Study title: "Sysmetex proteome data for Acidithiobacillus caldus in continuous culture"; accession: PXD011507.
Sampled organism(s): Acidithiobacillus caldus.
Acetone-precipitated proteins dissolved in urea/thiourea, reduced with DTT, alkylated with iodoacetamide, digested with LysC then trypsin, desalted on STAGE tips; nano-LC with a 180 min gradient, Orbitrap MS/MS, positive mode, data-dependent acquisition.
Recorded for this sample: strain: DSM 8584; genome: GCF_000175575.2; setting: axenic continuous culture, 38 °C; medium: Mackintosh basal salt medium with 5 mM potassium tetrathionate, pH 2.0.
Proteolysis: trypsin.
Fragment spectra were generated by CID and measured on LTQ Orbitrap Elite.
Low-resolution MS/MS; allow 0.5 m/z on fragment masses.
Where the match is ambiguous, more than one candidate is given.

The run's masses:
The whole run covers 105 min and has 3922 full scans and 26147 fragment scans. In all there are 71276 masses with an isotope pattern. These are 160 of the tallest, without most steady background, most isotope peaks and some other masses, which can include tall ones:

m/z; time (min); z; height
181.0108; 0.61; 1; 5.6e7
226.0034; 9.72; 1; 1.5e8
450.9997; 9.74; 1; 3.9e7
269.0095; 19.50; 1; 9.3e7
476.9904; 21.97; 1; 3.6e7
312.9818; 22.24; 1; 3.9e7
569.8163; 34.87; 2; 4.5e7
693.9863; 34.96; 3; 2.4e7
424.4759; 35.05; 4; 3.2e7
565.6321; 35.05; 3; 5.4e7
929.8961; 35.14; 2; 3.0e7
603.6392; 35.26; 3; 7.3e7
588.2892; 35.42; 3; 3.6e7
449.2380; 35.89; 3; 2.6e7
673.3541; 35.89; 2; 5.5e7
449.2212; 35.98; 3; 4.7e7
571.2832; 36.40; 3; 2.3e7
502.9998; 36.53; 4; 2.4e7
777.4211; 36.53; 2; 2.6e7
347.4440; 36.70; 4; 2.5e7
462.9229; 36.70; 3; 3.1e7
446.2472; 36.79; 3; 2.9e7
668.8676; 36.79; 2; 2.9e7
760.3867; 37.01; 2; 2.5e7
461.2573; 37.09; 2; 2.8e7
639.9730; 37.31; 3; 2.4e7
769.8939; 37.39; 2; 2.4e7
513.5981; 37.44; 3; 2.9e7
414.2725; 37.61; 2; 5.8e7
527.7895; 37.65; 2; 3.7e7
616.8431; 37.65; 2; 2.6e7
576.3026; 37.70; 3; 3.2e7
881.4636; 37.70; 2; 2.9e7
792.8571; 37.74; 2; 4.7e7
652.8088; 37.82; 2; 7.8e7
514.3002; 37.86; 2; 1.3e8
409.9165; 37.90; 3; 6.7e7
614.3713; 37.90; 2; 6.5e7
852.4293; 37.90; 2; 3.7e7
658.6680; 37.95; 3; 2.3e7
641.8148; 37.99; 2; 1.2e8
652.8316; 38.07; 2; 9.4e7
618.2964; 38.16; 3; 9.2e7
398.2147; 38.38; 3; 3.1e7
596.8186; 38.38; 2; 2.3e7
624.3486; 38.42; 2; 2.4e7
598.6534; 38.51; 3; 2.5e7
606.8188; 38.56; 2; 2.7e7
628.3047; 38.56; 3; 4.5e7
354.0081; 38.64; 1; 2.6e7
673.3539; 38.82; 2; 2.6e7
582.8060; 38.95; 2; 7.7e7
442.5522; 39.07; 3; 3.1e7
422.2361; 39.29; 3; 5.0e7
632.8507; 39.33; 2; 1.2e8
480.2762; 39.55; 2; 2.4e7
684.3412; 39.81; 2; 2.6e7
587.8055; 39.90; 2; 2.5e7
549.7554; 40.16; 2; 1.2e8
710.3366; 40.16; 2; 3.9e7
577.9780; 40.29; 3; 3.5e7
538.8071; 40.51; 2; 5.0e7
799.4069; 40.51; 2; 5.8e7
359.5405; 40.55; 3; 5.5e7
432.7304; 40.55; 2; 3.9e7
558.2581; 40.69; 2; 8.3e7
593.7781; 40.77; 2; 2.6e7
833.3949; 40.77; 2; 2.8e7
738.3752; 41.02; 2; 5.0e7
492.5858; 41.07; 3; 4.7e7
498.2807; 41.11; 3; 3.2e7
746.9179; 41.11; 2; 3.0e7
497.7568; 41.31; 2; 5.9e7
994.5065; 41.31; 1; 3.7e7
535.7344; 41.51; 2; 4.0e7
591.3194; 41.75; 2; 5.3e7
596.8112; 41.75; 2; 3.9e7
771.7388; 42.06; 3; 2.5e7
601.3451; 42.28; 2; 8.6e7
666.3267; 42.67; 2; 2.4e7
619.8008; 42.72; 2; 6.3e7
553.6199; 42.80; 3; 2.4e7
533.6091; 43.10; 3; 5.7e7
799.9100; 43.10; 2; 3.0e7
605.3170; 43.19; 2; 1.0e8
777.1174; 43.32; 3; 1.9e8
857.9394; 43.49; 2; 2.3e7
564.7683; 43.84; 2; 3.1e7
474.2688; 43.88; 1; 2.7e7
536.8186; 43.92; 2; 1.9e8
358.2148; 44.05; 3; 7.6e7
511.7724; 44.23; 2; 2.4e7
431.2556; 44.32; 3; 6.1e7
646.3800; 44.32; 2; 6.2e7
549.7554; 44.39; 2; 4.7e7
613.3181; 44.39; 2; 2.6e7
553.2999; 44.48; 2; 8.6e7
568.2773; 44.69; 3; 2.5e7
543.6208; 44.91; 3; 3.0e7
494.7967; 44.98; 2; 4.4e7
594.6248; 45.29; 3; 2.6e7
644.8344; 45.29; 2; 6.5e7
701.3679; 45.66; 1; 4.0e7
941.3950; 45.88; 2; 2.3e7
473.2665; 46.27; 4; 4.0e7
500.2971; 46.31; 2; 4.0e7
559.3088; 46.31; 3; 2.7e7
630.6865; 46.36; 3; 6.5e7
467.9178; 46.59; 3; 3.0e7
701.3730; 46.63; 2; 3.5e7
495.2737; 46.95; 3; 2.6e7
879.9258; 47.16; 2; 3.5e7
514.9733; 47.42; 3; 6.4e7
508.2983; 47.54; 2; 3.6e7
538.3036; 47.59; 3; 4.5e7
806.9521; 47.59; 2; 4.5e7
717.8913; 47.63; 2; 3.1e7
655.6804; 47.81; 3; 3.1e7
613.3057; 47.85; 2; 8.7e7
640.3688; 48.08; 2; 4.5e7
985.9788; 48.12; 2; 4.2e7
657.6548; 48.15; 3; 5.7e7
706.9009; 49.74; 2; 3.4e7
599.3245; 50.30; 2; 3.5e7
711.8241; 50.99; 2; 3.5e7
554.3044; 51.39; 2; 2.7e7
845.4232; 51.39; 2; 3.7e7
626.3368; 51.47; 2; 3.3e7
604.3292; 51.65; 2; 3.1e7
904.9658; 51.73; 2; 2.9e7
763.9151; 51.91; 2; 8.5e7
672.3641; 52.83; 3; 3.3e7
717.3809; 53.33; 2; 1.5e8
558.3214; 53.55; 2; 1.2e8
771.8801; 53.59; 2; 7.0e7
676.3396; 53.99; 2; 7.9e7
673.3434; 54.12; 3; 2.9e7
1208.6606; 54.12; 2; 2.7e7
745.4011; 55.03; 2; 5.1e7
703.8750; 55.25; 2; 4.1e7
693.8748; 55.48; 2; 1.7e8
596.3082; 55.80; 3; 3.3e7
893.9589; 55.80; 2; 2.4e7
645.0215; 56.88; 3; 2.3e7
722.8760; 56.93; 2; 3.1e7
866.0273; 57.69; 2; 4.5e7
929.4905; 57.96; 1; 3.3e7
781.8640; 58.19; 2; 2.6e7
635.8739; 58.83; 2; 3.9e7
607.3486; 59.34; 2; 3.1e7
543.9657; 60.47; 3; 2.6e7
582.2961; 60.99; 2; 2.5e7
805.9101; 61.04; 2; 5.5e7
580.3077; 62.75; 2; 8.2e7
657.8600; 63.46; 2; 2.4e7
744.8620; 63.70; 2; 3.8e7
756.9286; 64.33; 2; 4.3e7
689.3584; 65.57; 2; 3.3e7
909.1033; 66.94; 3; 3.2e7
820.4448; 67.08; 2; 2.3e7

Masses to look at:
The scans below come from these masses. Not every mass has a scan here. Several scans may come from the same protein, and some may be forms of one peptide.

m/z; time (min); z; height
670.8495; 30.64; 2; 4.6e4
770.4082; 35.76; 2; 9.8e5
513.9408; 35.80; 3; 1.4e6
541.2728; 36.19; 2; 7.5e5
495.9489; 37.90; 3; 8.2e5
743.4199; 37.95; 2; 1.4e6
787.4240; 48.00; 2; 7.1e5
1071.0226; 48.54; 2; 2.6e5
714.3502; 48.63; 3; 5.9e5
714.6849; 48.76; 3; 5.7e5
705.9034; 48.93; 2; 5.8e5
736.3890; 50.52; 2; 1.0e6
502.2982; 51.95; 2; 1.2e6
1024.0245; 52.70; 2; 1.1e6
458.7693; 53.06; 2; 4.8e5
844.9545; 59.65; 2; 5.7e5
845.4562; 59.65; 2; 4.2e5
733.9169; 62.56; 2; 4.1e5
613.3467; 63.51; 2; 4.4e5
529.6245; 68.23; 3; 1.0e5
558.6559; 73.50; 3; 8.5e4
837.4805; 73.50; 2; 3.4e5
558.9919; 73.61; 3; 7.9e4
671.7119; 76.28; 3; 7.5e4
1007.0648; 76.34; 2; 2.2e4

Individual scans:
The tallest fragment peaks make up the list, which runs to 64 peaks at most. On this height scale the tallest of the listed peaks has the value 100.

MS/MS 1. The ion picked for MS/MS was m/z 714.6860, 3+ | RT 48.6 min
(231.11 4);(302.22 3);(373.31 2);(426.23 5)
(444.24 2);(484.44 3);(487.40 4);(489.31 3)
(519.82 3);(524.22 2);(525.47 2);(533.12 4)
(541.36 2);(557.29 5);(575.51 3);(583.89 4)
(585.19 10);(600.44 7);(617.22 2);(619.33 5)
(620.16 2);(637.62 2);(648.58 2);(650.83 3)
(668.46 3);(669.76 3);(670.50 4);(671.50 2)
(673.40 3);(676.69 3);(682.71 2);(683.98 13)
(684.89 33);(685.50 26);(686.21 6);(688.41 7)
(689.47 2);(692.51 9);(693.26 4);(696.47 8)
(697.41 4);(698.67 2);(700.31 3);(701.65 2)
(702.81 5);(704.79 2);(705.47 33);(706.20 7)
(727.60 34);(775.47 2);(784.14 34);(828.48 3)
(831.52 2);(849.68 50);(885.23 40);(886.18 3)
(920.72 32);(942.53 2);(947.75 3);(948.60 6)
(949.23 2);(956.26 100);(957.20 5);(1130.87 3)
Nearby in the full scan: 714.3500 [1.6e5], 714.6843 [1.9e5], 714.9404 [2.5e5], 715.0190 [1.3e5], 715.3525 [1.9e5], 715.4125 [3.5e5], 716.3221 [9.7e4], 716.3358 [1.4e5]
Peak labels: 231.11 = b(2), 302.22 = b(3), 373.31 = b(4), 426.23 = b(5)-H2O, 444.24 = b(5), 557.29 = b(6)-H2O, 583.89 = y(10)++, 619.33 = y(11)++, 683.98 = y(12)++, 688.41 = b(7), 689.47 = b(7) isotope, 727.60 = y(13)++, 784.14 = y(14)++, 849.68 = y(15)++, 885.23 = y(16)++, 920.72 = y(17)++, 956.26 = y(18)++
Matches:
* TEAAAMISEAQAYRDSAVTR with an M+1 precursor (confidence 99%)

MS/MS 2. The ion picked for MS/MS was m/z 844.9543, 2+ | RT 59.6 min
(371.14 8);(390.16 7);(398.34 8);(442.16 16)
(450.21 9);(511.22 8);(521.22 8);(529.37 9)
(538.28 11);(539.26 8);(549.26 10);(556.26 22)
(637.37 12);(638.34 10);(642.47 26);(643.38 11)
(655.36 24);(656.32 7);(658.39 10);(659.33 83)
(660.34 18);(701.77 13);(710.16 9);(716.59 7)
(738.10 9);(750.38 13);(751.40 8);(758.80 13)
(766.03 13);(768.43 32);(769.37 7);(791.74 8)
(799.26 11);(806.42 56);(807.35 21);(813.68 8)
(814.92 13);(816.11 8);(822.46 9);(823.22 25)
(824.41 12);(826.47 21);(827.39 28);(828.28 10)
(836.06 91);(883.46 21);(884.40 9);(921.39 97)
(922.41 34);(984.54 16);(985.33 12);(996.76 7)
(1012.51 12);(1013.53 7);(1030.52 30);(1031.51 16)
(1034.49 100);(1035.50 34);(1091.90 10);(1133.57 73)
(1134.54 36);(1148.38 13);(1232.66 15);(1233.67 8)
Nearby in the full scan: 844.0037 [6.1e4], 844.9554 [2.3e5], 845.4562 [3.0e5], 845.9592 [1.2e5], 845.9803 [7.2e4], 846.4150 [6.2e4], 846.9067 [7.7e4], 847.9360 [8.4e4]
Peak labels: 390.16 = y(3), 538.28 = b(6)-H2O, 556.26 = b(6), 637.37 = b(7)-H2O, 655.36 = b(7), 656.32 = b(7) isotope, 659.33 = y(6), 660.34 = y(6) isotope, 750.38 = b(8)-H2O, 766.03 = y(14)++, 768.43 = b(8), 769.37 = b(8) isotope, 806.42 = y(7), 807.35 = y(7) isotope, 836.06 = precursor-H2O++, 883.46 = b(9), 884.40 = b(9) isotope, 921.39 = y(8), 922.41 = y(8) isotope, 1012.51 = b(10)-H2O, 1030.52 = b(10), 1031.51 = b(10) isotope, 1034.49 = y(9), 1035.50 = y(9) isotope, 1133.57 = y(10), 1134.54 = y(10) isotope, 1232.66 = y(11), 1233.67 = y(11) isotope
Matches:
* ASLGQVVIDFPTAQSR (confidence 99%)

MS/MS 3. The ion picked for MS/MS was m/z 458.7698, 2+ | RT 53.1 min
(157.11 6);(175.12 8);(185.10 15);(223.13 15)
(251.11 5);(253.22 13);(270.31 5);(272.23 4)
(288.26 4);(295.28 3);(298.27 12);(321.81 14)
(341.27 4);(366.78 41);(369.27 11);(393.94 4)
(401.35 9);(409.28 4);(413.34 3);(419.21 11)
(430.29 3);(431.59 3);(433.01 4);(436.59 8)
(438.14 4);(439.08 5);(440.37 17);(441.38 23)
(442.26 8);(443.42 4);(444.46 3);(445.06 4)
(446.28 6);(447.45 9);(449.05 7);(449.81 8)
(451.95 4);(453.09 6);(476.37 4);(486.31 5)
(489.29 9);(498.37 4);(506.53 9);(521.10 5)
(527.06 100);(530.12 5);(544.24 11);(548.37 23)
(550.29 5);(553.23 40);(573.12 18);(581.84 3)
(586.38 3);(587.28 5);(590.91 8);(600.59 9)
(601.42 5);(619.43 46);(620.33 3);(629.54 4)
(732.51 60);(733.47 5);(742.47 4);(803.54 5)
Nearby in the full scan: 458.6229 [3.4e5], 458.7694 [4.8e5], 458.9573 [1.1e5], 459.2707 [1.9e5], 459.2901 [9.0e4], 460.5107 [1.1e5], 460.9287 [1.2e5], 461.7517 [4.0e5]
Peak labels: 175.12 = y(1), 185.10 = b(2), 288.26 = y(2), 298.27 = b(3), 366.78 = y(6)++, 369.27 = b(4), 401.35 = y(3)-H2O, 419.21 = y(3), 498.37 = b(5), 548.37 = y(4), 619.43 = y(5), 620.33 = y(5) isotope, 629.54 = b(6), 732.51 = y(6), 733.47 = y(6) isotope, 742.47 = b(7), 803.54 = y(7)
Matches:
* LAIAEMLR (confidence 95%)
* LALAEMIR (confidence 5%)
The I/L forms fit the peaks equally well.

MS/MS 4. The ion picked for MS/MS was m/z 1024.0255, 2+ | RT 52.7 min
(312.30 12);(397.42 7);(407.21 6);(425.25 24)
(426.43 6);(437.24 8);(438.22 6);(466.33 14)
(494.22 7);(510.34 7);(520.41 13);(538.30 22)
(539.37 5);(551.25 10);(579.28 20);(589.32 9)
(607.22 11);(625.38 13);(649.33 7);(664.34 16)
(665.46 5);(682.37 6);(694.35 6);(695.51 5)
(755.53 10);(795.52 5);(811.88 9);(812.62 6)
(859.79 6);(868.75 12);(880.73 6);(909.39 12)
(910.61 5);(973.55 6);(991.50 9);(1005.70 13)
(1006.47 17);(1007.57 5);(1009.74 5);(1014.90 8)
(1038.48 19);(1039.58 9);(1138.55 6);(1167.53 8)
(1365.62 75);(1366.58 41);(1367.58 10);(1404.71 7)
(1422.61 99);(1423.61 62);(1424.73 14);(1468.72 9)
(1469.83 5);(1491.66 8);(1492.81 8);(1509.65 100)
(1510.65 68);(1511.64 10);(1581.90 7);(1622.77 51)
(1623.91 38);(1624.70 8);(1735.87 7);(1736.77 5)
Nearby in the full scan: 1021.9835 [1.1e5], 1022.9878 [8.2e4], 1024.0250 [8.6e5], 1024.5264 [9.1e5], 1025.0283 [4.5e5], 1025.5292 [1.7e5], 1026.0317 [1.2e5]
Peak labels: 312.30 = b(3), 407.21 = b(4)-H2O, 425.25 = b(4), 426.43 = b(4) isotope, 466.33 = y(3), 510.34 = a(5), 520.41 = b(5)-H2O, 538.30 = b(5), 539.37 = b(5) isotope, 579.28 = y(4), 607.22 = b(6)-H2O, 625.38 = b(6), 664.34 = b(7)-H2O, 665.46 = b(7)-H2O isotope, 682.37 = b(7), 694.35 = y(5), 755.53 = y(13)++, 795.52 = y(6), 811.88 = y(14)++, 868.75 = y(15)++, 909.39 = y(7), 973.55 = y(17)++, 991.50 = b(10)-H2O, 1009.74 = b(10), 1014.90 = precursor-H2O++, 1038.48 = y(8), 1039.58 = y(8) isotope, 1138.55 = b(11), 1167.53 = y(9), 1365.62 = y(11), 1366.58 = y(11) isotope, 1404.71 = y(12)-H2O, 1422.61 = y(12), 1423.61 = y(12) isotope, 1468.72 = b(14), 1469.83 = b(14) isotope, 1491.66 = y(13)-H2O, 1509.65 = y(13), 1510.65 = y(13) isotope, 1581.90 = b(15), 1622.77 = y(14), 1623.91 = y(14) isotope, 1735.87 = y(15), 1736.77 = y(15) isotope
Matches:
* TPLIISGPTEENTDLYQR (confidence 99%)

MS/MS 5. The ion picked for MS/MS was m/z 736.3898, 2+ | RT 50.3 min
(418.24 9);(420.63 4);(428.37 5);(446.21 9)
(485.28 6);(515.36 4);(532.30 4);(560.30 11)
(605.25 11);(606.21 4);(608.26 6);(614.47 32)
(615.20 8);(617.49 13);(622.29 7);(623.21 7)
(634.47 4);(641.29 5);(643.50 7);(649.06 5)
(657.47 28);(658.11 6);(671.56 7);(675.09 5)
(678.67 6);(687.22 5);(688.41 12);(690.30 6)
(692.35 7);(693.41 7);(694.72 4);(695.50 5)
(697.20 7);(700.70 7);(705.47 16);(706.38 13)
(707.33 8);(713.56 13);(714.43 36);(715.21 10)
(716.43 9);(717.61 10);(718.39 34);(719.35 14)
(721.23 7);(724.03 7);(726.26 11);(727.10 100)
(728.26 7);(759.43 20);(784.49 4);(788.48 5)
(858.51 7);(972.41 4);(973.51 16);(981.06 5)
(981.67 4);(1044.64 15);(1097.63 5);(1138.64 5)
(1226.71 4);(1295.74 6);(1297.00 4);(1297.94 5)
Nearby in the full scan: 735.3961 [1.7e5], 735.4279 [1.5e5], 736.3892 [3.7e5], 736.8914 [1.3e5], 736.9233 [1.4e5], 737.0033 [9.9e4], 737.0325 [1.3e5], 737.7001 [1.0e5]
Peak labels: 428.37 = b(5), 560.30 = y(4), 614.47 = b(7), 688.41 = y(5), 695.50 = b(8)-H2O, 713.56 = b(8), 727.10 = precursor-H2O++, 759.43 = y(6), 784.49 = b(9), 858.51 = y(7), 973.51 = y(8), 1044.64 = y(9), 1226.71 = b(12)
Matches:
* LGSGIADVAQWQAR (confidence 99%)

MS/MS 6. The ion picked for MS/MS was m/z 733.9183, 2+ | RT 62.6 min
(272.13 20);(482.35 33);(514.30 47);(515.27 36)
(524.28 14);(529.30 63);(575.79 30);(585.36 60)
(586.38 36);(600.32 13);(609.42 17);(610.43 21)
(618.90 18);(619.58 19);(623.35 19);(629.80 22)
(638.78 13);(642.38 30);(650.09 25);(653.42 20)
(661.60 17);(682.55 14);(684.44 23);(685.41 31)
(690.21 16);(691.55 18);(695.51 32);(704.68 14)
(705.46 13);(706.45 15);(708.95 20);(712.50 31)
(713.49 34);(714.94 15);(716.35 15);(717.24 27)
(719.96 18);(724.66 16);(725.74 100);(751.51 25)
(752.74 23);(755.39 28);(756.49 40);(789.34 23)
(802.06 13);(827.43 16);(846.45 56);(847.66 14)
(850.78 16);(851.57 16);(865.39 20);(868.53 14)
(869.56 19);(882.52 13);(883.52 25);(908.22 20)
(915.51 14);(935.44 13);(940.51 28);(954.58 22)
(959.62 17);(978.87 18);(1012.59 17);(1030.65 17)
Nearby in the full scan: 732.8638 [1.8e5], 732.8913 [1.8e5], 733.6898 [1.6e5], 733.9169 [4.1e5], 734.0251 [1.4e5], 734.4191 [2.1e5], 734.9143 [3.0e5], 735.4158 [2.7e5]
Peak labels: 514.30 = y(4), 575.79 = y(11)++, 585.36 = y(5), 618.90 = y(12)++, 684.44 = y(6), 712.50 = b(7), 725.74 = precursor-NH3++, 755.39 = y(7), 868.53 = y(8), 882.52 = b(9)
Matches:
* TESPIALAVAPLER (confidence 90%)

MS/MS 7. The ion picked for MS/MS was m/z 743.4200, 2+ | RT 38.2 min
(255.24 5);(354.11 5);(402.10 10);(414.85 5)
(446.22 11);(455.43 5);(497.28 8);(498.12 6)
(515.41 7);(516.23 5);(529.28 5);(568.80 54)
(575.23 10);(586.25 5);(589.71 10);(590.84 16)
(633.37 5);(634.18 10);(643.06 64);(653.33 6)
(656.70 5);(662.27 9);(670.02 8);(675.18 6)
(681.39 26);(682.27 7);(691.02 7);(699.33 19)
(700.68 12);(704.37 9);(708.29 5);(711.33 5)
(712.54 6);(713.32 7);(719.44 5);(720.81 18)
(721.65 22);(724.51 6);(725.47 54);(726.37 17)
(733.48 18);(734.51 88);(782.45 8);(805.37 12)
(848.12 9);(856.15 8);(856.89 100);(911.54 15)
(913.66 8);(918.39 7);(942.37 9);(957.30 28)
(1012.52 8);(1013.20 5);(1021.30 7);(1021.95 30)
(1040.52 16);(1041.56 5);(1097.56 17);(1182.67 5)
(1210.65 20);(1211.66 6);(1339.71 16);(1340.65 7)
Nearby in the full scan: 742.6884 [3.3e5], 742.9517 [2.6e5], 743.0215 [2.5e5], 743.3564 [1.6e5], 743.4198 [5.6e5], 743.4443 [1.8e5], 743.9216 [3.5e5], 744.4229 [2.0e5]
Peak labels: 446.22 = y(4), 575.23 = y(5), 653.33 = a(6), 681.39 = b(6), 682.27 = b(6) isotope, 704.37 = y(6), 734.51 = precursor-H2O++, 782.45 = b(7), 805.37 = y(7), 911.54 = b(8), 918.39 = y(8), 1012.52 = a(9), 1040.52 = b(9), 1041.56 = b(9) isotope, 1097.56 = b(10), 1182.67 = a(11), 1210.65 = b(11), 1211.66 = b(11) isotope, 1339.71 = b(12), 1340.65 = b(12) isotope
Matches:
* ARQVLLTEEGIEK (confidence 99%)

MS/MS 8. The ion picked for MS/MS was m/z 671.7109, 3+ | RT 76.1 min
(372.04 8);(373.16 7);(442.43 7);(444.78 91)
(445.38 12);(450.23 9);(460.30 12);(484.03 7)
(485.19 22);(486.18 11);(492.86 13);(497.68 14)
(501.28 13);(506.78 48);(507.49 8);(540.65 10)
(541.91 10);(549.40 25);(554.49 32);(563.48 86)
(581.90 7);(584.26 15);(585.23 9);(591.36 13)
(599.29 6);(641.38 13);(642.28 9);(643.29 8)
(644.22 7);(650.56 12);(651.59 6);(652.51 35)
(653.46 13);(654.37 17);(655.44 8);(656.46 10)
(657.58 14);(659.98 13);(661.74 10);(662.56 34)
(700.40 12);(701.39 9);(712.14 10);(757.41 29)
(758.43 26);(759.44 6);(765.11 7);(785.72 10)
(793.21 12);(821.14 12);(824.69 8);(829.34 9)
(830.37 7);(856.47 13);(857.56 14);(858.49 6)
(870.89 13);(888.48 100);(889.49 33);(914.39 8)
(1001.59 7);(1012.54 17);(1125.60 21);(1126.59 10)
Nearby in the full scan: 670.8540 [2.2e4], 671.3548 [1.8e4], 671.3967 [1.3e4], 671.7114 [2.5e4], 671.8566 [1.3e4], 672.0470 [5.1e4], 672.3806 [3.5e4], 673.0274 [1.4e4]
Peak labels: 444.78 = y(8)++, 450.23 = b(9)++, 501.28 = y(9)++, 506.78 = b(10)++, 554.49 = b(11)-H2O++, 563.48 = b(11)++, 591.36 = y(5), 662.56 = y(6), 712.14 = b(14)++, 785.72 = b(15)++, 821.14 = b(16)++, 888.48 = y(8), 889.49 = y(8) isotope, 1001.59 = y(9), 1012.54 = b(10), 1125.60 = b(11), 1126.59 = b(11) isotope
Matches:
* LGRGESLDALLPEAFAVVR (confidence 99%)

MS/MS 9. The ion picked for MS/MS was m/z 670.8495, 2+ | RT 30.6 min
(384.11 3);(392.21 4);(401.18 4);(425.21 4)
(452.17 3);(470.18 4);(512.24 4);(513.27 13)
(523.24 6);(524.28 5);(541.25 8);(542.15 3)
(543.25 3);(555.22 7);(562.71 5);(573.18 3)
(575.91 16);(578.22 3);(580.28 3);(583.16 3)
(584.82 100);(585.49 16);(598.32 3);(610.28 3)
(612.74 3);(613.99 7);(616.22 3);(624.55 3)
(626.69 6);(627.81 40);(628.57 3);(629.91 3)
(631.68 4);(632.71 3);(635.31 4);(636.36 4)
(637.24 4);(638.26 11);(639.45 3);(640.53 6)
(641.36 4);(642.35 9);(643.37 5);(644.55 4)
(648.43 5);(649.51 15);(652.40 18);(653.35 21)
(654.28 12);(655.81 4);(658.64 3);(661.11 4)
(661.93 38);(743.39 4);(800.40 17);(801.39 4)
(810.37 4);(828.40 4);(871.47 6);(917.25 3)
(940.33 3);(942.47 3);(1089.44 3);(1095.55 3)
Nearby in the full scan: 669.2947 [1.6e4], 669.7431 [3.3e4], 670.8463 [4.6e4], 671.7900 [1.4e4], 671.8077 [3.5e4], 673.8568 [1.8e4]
Peak labels: 452.17 = b(5)-H2O, 470.18 = b(5), 513.27 = y(5), 523.24 = b(6)-H2O, 541.25 = b(6), 542.15 = b(6) isotope, 575.91 = y(12)-H2O++, 580.28 = b(7)-H2O, 584.82 = y(12)++, 598.32 = b(7), 642.35 = y(6), 661.93 = precursor-H2O++, 743.39 = y(7), 800.40 = y(8), 801.39 = y(8) isotope, 810.37 = b(9)-H2O, 828.40 = b(9), 871.47 = y(9), 942.47 = y(10), 1095.55 = b(12)
Matches:
* TAPEAAGTEPAVAR (confidence 99%)

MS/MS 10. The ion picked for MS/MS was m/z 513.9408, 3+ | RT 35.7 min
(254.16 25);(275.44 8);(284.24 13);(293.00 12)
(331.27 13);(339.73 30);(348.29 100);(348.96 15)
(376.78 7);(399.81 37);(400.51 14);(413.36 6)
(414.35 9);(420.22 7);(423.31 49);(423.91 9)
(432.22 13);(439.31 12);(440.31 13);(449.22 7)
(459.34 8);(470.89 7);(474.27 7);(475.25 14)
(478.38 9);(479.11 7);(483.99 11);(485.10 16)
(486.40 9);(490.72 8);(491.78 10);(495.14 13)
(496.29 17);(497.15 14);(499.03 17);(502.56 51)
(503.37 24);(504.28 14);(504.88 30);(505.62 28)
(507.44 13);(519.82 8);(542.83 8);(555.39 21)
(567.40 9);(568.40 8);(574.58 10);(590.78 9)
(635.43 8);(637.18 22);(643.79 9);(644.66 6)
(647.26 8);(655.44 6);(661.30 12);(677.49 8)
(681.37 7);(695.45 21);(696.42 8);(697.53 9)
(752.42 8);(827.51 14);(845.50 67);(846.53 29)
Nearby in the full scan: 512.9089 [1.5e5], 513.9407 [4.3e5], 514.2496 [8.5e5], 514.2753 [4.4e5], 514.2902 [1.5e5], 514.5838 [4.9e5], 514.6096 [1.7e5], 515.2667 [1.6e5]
Peak labels: 254.16 = b(2), 284.24 = b(5)++, 348.29 = b(6)++, 423.31 = y(7)++, 439.31 = b(4), 440.31 = b(8)++, 475.25 = y(4), 567.40 = b(5), 643.79 = y(11)++, 661.30 = y(5), 695.45 = b(6), 696.42 = b(6) isotope, 697.53 = b(12)++, 845.50 = y(7), 846.53 = y(7) isotope
Matches:
* RPGQQQPSWNLTK (confidence 99%)

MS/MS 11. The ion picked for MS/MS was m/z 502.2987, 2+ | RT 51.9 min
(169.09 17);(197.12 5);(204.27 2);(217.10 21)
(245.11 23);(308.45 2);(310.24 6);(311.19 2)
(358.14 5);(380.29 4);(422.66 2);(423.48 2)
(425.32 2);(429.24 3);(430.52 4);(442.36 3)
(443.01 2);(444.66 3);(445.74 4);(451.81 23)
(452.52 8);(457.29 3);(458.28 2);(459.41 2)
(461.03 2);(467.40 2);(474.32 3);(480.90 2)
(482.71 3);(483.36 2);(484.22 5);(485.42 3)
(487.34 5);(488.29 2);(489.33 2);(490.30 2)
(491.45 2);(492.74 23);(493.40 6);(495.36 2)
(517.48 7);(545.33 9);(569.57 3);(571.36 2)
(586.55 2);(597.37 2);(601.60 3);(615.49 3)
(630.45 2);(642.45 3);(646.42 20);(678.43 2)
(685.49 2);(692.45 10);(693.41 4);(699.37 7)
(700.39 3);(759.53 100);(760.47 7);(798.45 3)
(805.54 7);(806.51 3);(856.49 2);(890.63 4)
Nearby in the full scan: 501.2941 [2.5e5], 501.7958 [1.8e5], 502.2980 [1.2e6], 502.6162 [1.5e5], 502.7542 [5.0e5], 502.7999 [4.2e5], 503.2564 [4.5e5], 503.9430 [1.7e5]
Peak labels: 217.10 = a(2), 245.11 = b(2), 358.14 = b(3), 487.34 = b(4), 517.48 = y(5), 646.42 = y(6), 759.53 = y(7), 760.47 = y(7) isotope, 890.63 = y(8)
Matches:
* LMLESGLLK (confidence 99%)

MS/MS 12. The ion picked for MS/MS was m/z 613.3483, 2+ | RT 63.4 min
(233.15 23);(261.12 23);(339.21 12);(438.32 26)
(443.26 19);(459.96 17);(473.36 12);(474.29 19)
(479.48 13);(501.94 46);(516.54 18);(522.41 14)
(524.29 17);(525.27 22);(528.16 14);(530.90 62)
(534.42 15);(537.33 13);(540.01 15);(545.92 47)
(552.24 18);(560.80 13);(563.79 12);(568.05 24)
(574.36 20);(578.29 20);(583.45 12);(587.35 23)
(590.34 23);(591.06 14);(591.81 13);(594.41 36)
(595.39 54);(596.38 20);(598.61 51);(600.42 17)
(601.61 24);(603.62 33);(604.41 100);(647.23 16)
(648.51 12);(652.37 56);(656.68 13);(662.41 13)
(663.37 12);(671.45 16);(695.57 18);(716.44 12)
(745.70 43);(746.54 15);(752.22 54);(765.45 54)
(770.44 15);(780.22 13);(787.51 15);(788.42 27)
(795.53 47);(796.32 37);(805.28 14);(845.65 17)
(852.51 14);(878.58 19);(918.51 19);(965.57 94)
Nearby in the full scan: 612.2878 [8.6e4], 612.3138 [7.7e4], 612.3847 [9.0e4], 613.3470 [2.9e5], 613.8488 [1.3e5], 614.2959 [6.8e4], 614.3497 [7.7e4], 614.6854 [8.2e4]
Peak labels: 233.15 = a(2), 261.12 = b(2), 438.32 = y(3), 443.26 = b(4)-H2O, 537.33 = y(4), 540.01 = y(9)++, 574.36 = b(5), 604.41 = precursor-H2O++, 652.37 = y(5), 671.45 = b(6)-H2O, 765.45 = y(6), 770.44 = b(7)-H2O, 788.42 = b(7), 878.58 = y(7), 965.57 = y(8)
Matches:
* FLSLLDVYQK (confidence 99%)

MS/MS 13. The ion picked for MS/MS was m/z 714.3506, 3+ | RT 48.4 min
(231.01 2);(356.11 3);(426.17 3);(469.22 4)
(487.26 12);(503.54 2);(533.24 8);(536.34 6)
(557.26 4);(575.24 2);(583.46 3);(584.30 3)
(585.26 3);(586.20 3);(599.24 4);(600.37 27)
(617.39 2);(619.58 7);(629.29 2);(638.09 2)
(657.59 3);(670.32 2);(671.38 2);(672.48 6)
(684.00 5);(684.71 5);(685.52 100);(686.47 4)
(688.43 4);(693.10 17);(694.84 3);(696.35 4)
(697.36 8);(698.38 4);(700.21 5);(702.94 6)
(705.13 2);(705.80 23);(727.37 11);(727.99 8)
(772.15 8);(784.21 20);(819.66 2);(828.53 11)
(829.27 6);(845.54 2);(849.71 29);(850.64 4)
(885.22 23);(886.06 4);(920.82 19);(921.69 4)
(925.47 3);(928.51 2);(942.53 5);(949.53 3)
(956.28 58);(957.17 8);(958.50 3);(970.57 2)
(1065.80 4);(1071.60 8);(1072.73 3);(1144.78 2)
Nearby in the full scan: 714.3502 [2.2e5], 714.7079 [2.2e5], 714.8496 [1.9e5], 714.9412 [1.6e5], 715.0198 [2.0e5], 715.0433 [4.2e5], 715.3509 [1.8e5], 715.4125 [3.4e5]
Peak labels: 231.01 = b(2), 426.17 = b(5)-H2O, 533.24 = y(5), 557.26 = b(6)-H2O, 575.24 = b(6), 670.32 = b(7)-H2O, 684.00 = y(12)++, 688.43 = b(7), 727.37 = y(13)++, 784.21 = y(14)++, 849.71 = y(15)++, 885.22 = y(16)++, 920.82 = y(17)++, 949.53 = y(8)-H2O, 956.28 = y(18)++
Matches:
* TEAAAMISEAQAYRDSAVTR (confidence 99%)

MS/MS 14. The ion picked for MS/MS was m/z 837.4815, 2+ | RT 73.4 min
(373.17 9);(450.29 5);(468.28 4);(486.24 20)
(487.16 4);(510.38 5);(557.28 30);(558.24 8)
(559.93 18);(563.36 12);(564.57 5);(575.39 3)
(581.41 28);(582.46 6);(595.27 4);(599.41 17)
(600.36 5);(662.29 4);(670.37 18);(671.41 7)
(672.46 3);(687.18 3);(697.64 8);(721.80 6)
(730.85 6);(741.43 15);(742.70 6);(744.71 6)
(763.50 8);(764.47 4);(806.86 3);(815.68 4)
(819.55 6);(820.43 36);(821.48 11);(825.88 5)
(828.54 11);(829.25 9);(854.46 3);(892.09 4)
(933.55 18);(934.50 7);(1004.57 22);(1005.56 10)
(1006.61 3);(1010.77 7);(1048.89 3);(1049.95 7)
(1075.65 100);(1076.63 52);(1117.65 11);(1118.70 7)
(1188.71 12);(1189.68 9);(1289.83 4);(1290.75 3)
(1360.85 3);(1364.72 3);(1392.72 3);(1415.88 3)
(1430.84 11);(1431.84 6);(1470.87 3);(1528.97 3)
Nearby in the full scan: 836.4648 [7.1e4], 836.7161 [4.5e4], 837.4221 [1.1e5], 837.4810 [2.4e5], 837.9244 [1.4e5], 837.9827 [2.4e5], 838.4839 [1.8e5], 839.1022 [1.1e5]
Peak labels: 468.28 = b(5)-H2O, 486.24 = b(5), 487.16 = b(5) isotope, 581.41 = b(6)-H2O, 582.46 = b(6)-H2O isotope, 599.41 = b(6), 600.36 = b(6) isotope, 828.54 = precursor-H2O++, 1075.65 = y(10), 1076.63 = y(10) isotope, 1188.71 = y(11), 1189.68 = y(11) isotope, 1289.83 = y(12), 1290.75 = y(12) isotope, 1360.85 = y(13), 1470.87 = b(14)
Matches:
* TLVATLPAYLNALEGK (confidence 90%)

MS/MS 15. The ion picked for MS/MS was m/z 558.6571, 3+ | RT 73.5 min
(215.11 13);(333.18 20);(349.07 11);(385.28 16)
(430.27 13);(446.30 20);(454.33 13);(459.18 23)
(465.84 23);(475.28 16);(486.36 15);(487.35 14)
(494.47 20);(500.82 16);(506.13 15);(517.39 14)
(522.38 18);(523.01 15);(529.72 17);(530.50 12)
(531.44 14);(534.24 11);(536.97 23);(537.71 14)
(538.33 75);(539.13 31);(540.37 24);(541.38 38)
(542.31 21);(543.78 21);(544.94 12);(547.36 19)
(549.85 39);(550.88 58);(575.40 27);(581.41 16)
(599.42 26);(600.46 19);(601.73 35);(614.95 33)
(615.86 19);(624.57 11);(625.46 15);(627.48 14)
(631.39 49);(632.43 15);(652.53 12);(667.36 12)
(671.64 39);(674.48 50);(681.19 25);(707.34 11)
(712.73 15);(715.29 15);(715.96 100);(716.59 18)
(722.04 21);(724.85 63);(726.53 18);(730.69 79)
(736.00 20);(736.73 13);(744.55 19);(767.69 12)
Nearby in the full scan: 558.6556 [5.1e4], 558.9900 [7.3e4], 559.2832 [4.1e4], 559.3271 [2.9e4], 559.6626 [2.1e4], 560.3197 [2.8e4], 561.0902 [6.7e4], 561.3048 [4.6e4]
Peak labels: 215.11 = b(2), 333.18 = y(3), 385.28 = b(4), 446.30 = y(4), 454.33 = y(8)++, 465.84 = b(9)++, 486.36 = b(5), 517.39 = y(5), 522.38 = b(10)++, 538.33 = y(10)++, 581.41 = b(6)-H2O, 599.42 = b(6), 614.95 = b(12)++, 631.39 = y(6), 632.43 = y(6) isotope, 671.64 = b(13)++, 681.19 = y(13)++, 730.69 = y(14)++, 736.00 = b(14)++, 744.55 = y(7)
Matches:
* TLVATLPAYLNALEGK (confidence 99%)

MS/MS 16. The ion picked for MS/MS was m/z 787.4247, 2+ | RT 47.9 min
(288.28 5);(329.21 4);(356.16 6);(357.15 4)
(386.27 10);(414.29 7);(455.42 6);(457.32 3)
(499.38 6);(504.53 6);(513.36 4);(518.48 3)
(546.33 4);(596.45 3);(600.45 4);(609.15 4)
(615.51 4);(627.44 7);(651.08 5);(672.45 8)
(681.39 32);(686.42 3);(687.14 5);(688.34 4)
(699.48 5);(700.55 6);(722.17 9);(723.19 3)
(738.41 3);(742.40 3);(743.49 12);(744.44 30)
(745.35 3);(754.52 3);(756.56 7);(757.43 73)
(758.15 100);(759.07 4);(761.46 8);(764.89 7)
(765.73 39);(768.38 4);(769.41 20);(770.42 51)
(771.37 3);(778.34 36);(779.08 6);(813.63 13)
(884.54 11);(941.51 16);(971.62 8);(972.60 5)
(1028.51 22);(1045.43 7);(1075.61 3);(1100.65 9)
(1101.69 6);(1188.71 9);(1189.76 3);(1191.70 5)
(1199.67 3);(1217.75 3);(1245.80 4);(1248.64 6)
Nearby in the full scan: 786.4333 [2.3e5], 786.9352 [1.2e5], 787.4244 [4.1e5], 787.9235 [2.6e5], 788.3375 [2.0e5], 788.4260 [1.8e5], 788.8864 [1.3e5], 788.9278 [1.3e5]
Peak labels: 329.21 = y(3), 386.27 = y(4), 499.38 = y(5), 518.48 = a(5), 546.33 = b(5), 596.45 = y(12)++, 615.51 = b(6)-H2O, 627.44 = y(6), 672.45 = b(7)-H2O, 681.39 = y(14)++, 722.17 = y(15)-H2O++, 738.41 = y(7)-H2O, 743.49 = b(8)-H2O, 756.56 = y(7), 761.46 = b(8), 778.34 = precursor-H2O++, 813.63 = y(8), 884.54 = y(9), 941.51 = y(10), 1028.51 = y(11), 1075.61 = b(11), 1188.71 = b(12), 1189.76 = b(12) isotope, 1191.70 = y(12), 1217.75 = a(13), 1245.80 = b(13), 1248.64 = y(13)
Matches:
* LVLGYSGAGEQLGPGR (confidence 99%)

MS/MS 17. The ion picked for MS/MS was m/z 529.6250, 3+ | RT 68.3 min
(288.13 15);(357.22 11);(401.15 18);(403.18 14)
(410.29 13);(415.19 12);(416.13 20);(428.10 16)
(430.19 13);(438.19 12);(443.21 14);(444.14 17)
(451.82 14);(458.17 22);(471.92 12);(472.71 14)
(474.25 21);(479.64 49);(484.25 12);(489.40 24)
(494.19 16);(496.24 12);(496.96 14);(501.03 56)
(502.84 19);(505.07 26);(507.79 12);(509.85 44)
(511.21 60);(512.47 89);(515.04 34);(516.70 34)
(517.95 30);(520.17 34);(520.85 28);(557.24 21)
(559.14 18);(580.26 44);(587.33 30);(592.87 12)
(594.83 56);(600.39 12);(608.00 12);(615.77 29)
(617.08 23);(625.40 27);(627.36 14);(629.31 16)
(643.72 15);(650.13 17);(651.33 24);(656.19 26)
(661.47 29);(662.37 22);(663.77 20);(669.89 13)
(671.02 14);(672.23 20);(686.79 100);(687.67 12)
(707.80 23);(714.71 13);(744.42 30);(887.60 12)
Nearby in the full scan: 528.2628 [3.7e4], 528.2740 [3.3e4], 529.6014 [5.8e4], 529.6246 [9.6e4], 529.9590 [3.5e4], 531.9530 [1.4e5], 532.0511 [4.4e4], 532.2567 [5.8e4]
Peak labels: 288.13 = y(2), 403.18 = y(3), 444.14 = b(8)++, 474.25 = y(4), 484.25 = b(5)-NH3, 501.03 = b(9)++, 557.24 = b(10)++, 587.33 = y(5), 592.87 = b(11)++, 608.00 = y(10)++, 707.80 = y(12)++
Matches:
* TAAEKWEAIIADIR (confidence 95%)

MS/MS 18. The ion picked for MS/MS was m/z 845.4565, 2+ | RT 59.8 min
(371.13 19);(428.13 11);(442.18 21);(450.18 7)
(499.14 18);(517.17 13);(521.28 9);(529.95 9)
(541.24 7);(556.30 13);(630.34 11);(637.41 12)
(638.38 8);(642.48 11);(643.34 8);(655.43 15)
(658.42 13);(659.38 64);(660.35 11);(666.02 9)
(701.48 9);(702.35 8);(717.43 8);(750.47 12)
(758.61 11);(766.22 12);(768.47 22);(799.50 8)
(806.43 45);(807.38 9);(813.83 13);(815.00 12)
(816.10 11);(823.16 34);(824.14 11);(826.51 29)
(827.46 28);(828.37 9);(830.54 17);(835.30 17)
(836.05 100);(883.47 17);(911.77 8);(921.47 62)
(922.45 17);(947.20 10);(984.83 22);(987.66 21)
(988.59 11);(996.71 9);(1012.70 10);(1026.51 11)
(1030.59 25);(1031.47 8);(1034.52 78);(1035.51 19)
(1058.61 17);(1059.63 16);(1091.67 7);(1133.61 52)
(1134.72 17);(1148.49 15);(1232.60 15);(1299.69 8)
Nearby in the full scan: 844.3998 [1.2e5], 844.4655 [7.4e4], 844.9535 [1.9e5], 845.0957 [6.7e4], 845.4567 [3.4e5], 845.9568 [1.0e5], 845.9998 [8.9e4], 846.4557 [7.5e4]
Peak labels: 556.30 = b(6), 637.41 = b(7)-H2O, 655.43 = b(7), 659.38 = y(6), 660.35 = y(6) isotope, 750.47 = b(8)-H2O, 766.22 = y(14)++, 768.47 = b(8), 806.43 = y(7), 807.38 = y(7) isotope, 836.05 = precursor-H2O++, 883.47 = b(9), 921.47 = y(8), 922.45 = y(8) isotope, 1030.59 = b(10), 1031.47 = b(10) isotope, 1034.52 = y(9), 1035.51 = y(9) isotope, 1133.61 = y(10), 1134.72 = y(10) isotope, 1232.60 = y(11), 1299.69 = b(13)
Matches:
* ASLGQVVIDFPTAQSR with an M+1 precursor (confidence 99%)

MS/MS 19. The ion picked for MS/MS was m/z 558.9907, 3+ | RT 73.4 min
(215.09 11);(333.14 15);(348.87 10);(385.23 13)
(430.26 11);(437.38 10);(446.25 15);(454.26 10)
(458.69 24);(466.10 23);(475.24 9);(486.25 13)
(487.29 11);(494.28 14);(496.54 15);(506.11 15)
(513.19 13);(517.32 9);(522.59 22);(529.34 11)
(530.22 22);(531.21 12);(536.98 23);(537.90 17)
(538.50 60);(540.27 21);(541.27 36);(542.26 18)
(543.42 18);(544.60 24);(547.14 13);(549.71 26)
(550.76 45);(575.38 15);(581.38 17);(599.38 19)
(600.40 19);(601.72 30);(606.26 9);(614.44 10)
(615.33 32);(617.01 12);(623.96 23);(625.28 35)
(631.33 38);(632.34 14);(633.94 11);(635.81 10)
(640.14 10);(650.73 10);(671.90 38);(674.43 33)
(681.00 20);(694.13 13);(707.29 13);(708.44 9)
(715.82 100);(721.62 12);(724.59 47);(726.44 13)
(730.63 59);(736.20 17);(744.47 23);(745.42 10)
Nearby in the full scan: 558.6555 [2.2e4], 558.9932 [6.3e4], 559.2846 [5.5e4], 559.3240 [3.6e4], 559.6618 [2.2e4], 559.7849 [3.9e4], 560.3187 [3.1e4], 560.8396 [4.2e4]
Peak labels: 215.09 = b(2), 333.14 = y(3), 385.23 = b(4), 446.25 = y(4), 454.26 = y(8)++, 486.25 = b(5), 517.32 = y(5), 522.59 = b(10)++, 538.50 = y(10)++, 581.38 = b(6)-H2O, 599.38 = b(6), 615.33 = b(12)++, 631.33 = y(6), 632.34 = y(6) isotope, 681.00 = y(13)++, 730.63 = y(14)++, 736.20 = b(14)++, 744.47 = y(7), 745.42 = y(7) isotope
Matches:
* TLVATLPAYLNALEGK with an M+1 precursor (confidence 98%)

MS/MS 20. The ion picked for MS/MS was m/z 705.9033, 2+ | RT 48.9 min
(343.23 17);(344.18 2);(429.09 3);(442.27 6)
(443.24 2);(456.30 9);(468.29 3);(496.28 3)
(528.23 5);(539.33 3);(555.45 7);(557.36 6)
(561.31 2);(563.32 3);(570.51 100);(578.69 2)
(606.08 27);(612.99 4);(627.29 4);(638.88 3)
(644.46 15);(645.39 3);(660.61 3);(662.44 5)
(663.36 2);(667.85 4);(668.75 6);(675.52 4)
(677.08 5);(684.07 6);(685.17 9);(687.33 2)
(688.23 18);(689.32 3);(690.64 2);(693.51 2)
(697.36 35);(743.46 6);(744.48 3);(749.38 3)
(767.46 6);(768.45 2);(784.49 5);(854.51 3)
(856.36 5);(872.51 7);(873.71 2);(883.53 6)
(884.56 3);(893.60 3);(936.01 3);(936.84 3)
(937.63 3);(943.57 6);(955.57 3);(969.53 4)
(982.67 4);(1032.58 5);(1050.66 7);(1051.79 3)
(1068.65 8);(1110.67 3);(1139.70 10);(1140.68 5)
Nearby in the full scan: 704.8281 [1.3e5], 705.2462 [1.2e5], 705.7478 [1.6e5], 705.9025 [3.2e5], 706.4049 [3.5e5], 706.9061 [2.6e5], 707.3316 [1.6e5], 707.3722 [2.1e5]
Peak labels: 343.23 = y(3), 456.30 = y(4), 468.29 = b(5), 557.36 = y(5), 570.51 = y(11)++, 606.08 = y(12)++, 644.46 = y(6), 645.39 = y(6) isotope, 697.36 = precursor-H2O++, 743.46 = y(7), 744.48 = y(7) isotope, 749.38 = b(8)-H2O, 767.46 = b(8), 768.45 = b(8) isotope, 872.51 = y(8), 943.57 = y(9), 955.57 = b(10), 1050.66 = b(11)-H2O, 1051.79 = b(11)-H2O isotope, 1068.65 = b(11), 1139.70 = y(11), 1140.68 = y(11) isotope
Matches:
* SLAPVAEVSTLPAR (confidence 99%)

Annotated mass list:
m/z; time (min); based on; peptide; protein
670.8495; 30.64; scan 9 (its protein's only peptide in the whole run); TAPEAAGTEPAVAR; Lytic transglycosylase (A0A1E7YL55) (rests on one peptide)
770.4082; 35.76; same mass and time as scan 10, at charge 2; RPGQQQPSWNLTK; Protein HflK (A0A1E7YSV5)
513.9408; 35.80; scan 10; RPGQQQPSWNLTK; Protein HflK (A0A1E7YSV5)
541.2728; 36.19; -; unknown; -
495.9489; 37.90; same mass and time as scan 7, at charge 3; ARQVLLTEEGIEK; Preprotein translocase subunit SecA (A0A1E7YVY4)
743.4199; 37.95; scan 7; ARQVLLTEEGIEK; Preprotein translocase subunit SecA (A0A1E7YVY4)
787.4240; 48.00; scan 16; LVLGYSGAGEQLGPGR; Protein HflK (A0A1E7YSV5)
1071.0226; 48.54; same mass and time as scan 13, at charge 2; TEAAAMISEAQAYRDSAVTR; Protein HflK (A0A1E7YSV5)
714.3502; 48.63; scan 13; TEAAAMISEAQAYRDSAVTR; Protein HflK (A0A1E7YSV5)
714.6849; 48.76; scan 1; TEAAAMISEAQAYRDSAVTR with an M+1 precursor; Protein HflK (A0A1E7YSV5)
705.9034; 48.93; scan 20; SLAPVAEVSTLPAR; mfd
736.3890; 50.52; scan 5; LGSGIADVAQWQAR; mtaD
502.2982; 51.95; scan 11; LMLESGLLK; Preprotein translocase subunit SecA (A0A1E7YVY4)
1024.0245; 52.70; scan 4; TPLIISGPTEENTDLYQR; Preprotein translocase subunit SecA (A0A1E7YVY4)
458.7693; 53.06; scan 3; LAIAEMLR; mtaD
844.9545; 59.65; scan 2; ASLGQVVIDFPTAQSR; mtaD
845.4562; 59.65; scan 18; ASLGQVVIDFPTAQSR with an M+1 precursor; mtaD
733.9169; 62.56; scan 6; TESPIALAVAPLER; mfd
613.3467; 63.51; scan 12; FLSLLDVYQK; Protein HflK (A0A1E7YSV5)
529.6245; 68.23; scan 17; TAAEKWEAIIADIR; Preprotein translocase subunit SecA (A0A1E7YVY4)
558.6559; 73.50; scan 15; TLVATLPAYLNALEGK; Preprotein translocase subunit SecA (A0A1E7YVY4)
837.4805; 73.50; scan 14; TLVATLPAYLNALEGK; Preprotein translocase subunit SecA (A0A1E7YVY4)
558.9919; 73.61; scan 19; TLVATLPAYLNALEGK with an M+1 precursor; Preprotein translocase subunit SecA (A0A1E7YVY4)
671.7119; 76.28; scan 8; LGRGESLDALLPEAFAVVR; Preprotein translocase subunit SecA (A0A1E7YVY4)
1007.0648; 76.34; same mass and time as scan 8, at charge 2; LGRGESLDALLPEAFAVVR; Preprotein translocase subunit SecA (A0A1E7YVY4)

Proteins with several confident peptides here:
- Scans 1, 10, 12, 13 and 16: 4 peptides of Protein HflK (BAE27_14625, A0A1E7YSV5). These scans cover residues 22-34, 127-142, 275-294 and 302-311 of its 387 residues.
- Scans 2, 3, 5 and 18: 3 peptides of 5-methylthioadenosine/S-adenosylhomocysteine deaminase (mtaD, A0A1E7YS57). These scans cover residues 115-122, 149-164 and 286-299 of its 444 residues.
- Scans 4, 7, 8, 11, 14, 15, 17 and 19: 6 peptides of Preprotein translocase subunit SecA (BAE30_07450, A0A1E7YVY4). These scans cover residues 54-72, 109-124, 221-238, 258-270, 274-282 and 418-431 of its 561 residues.
- Scans 6 and 20: 2 peptides of Transcription-repair-coupling factor (mfd, A0A1E7YNK2). These scans cover residues 203-216 and 416-429 of its 1149 residues.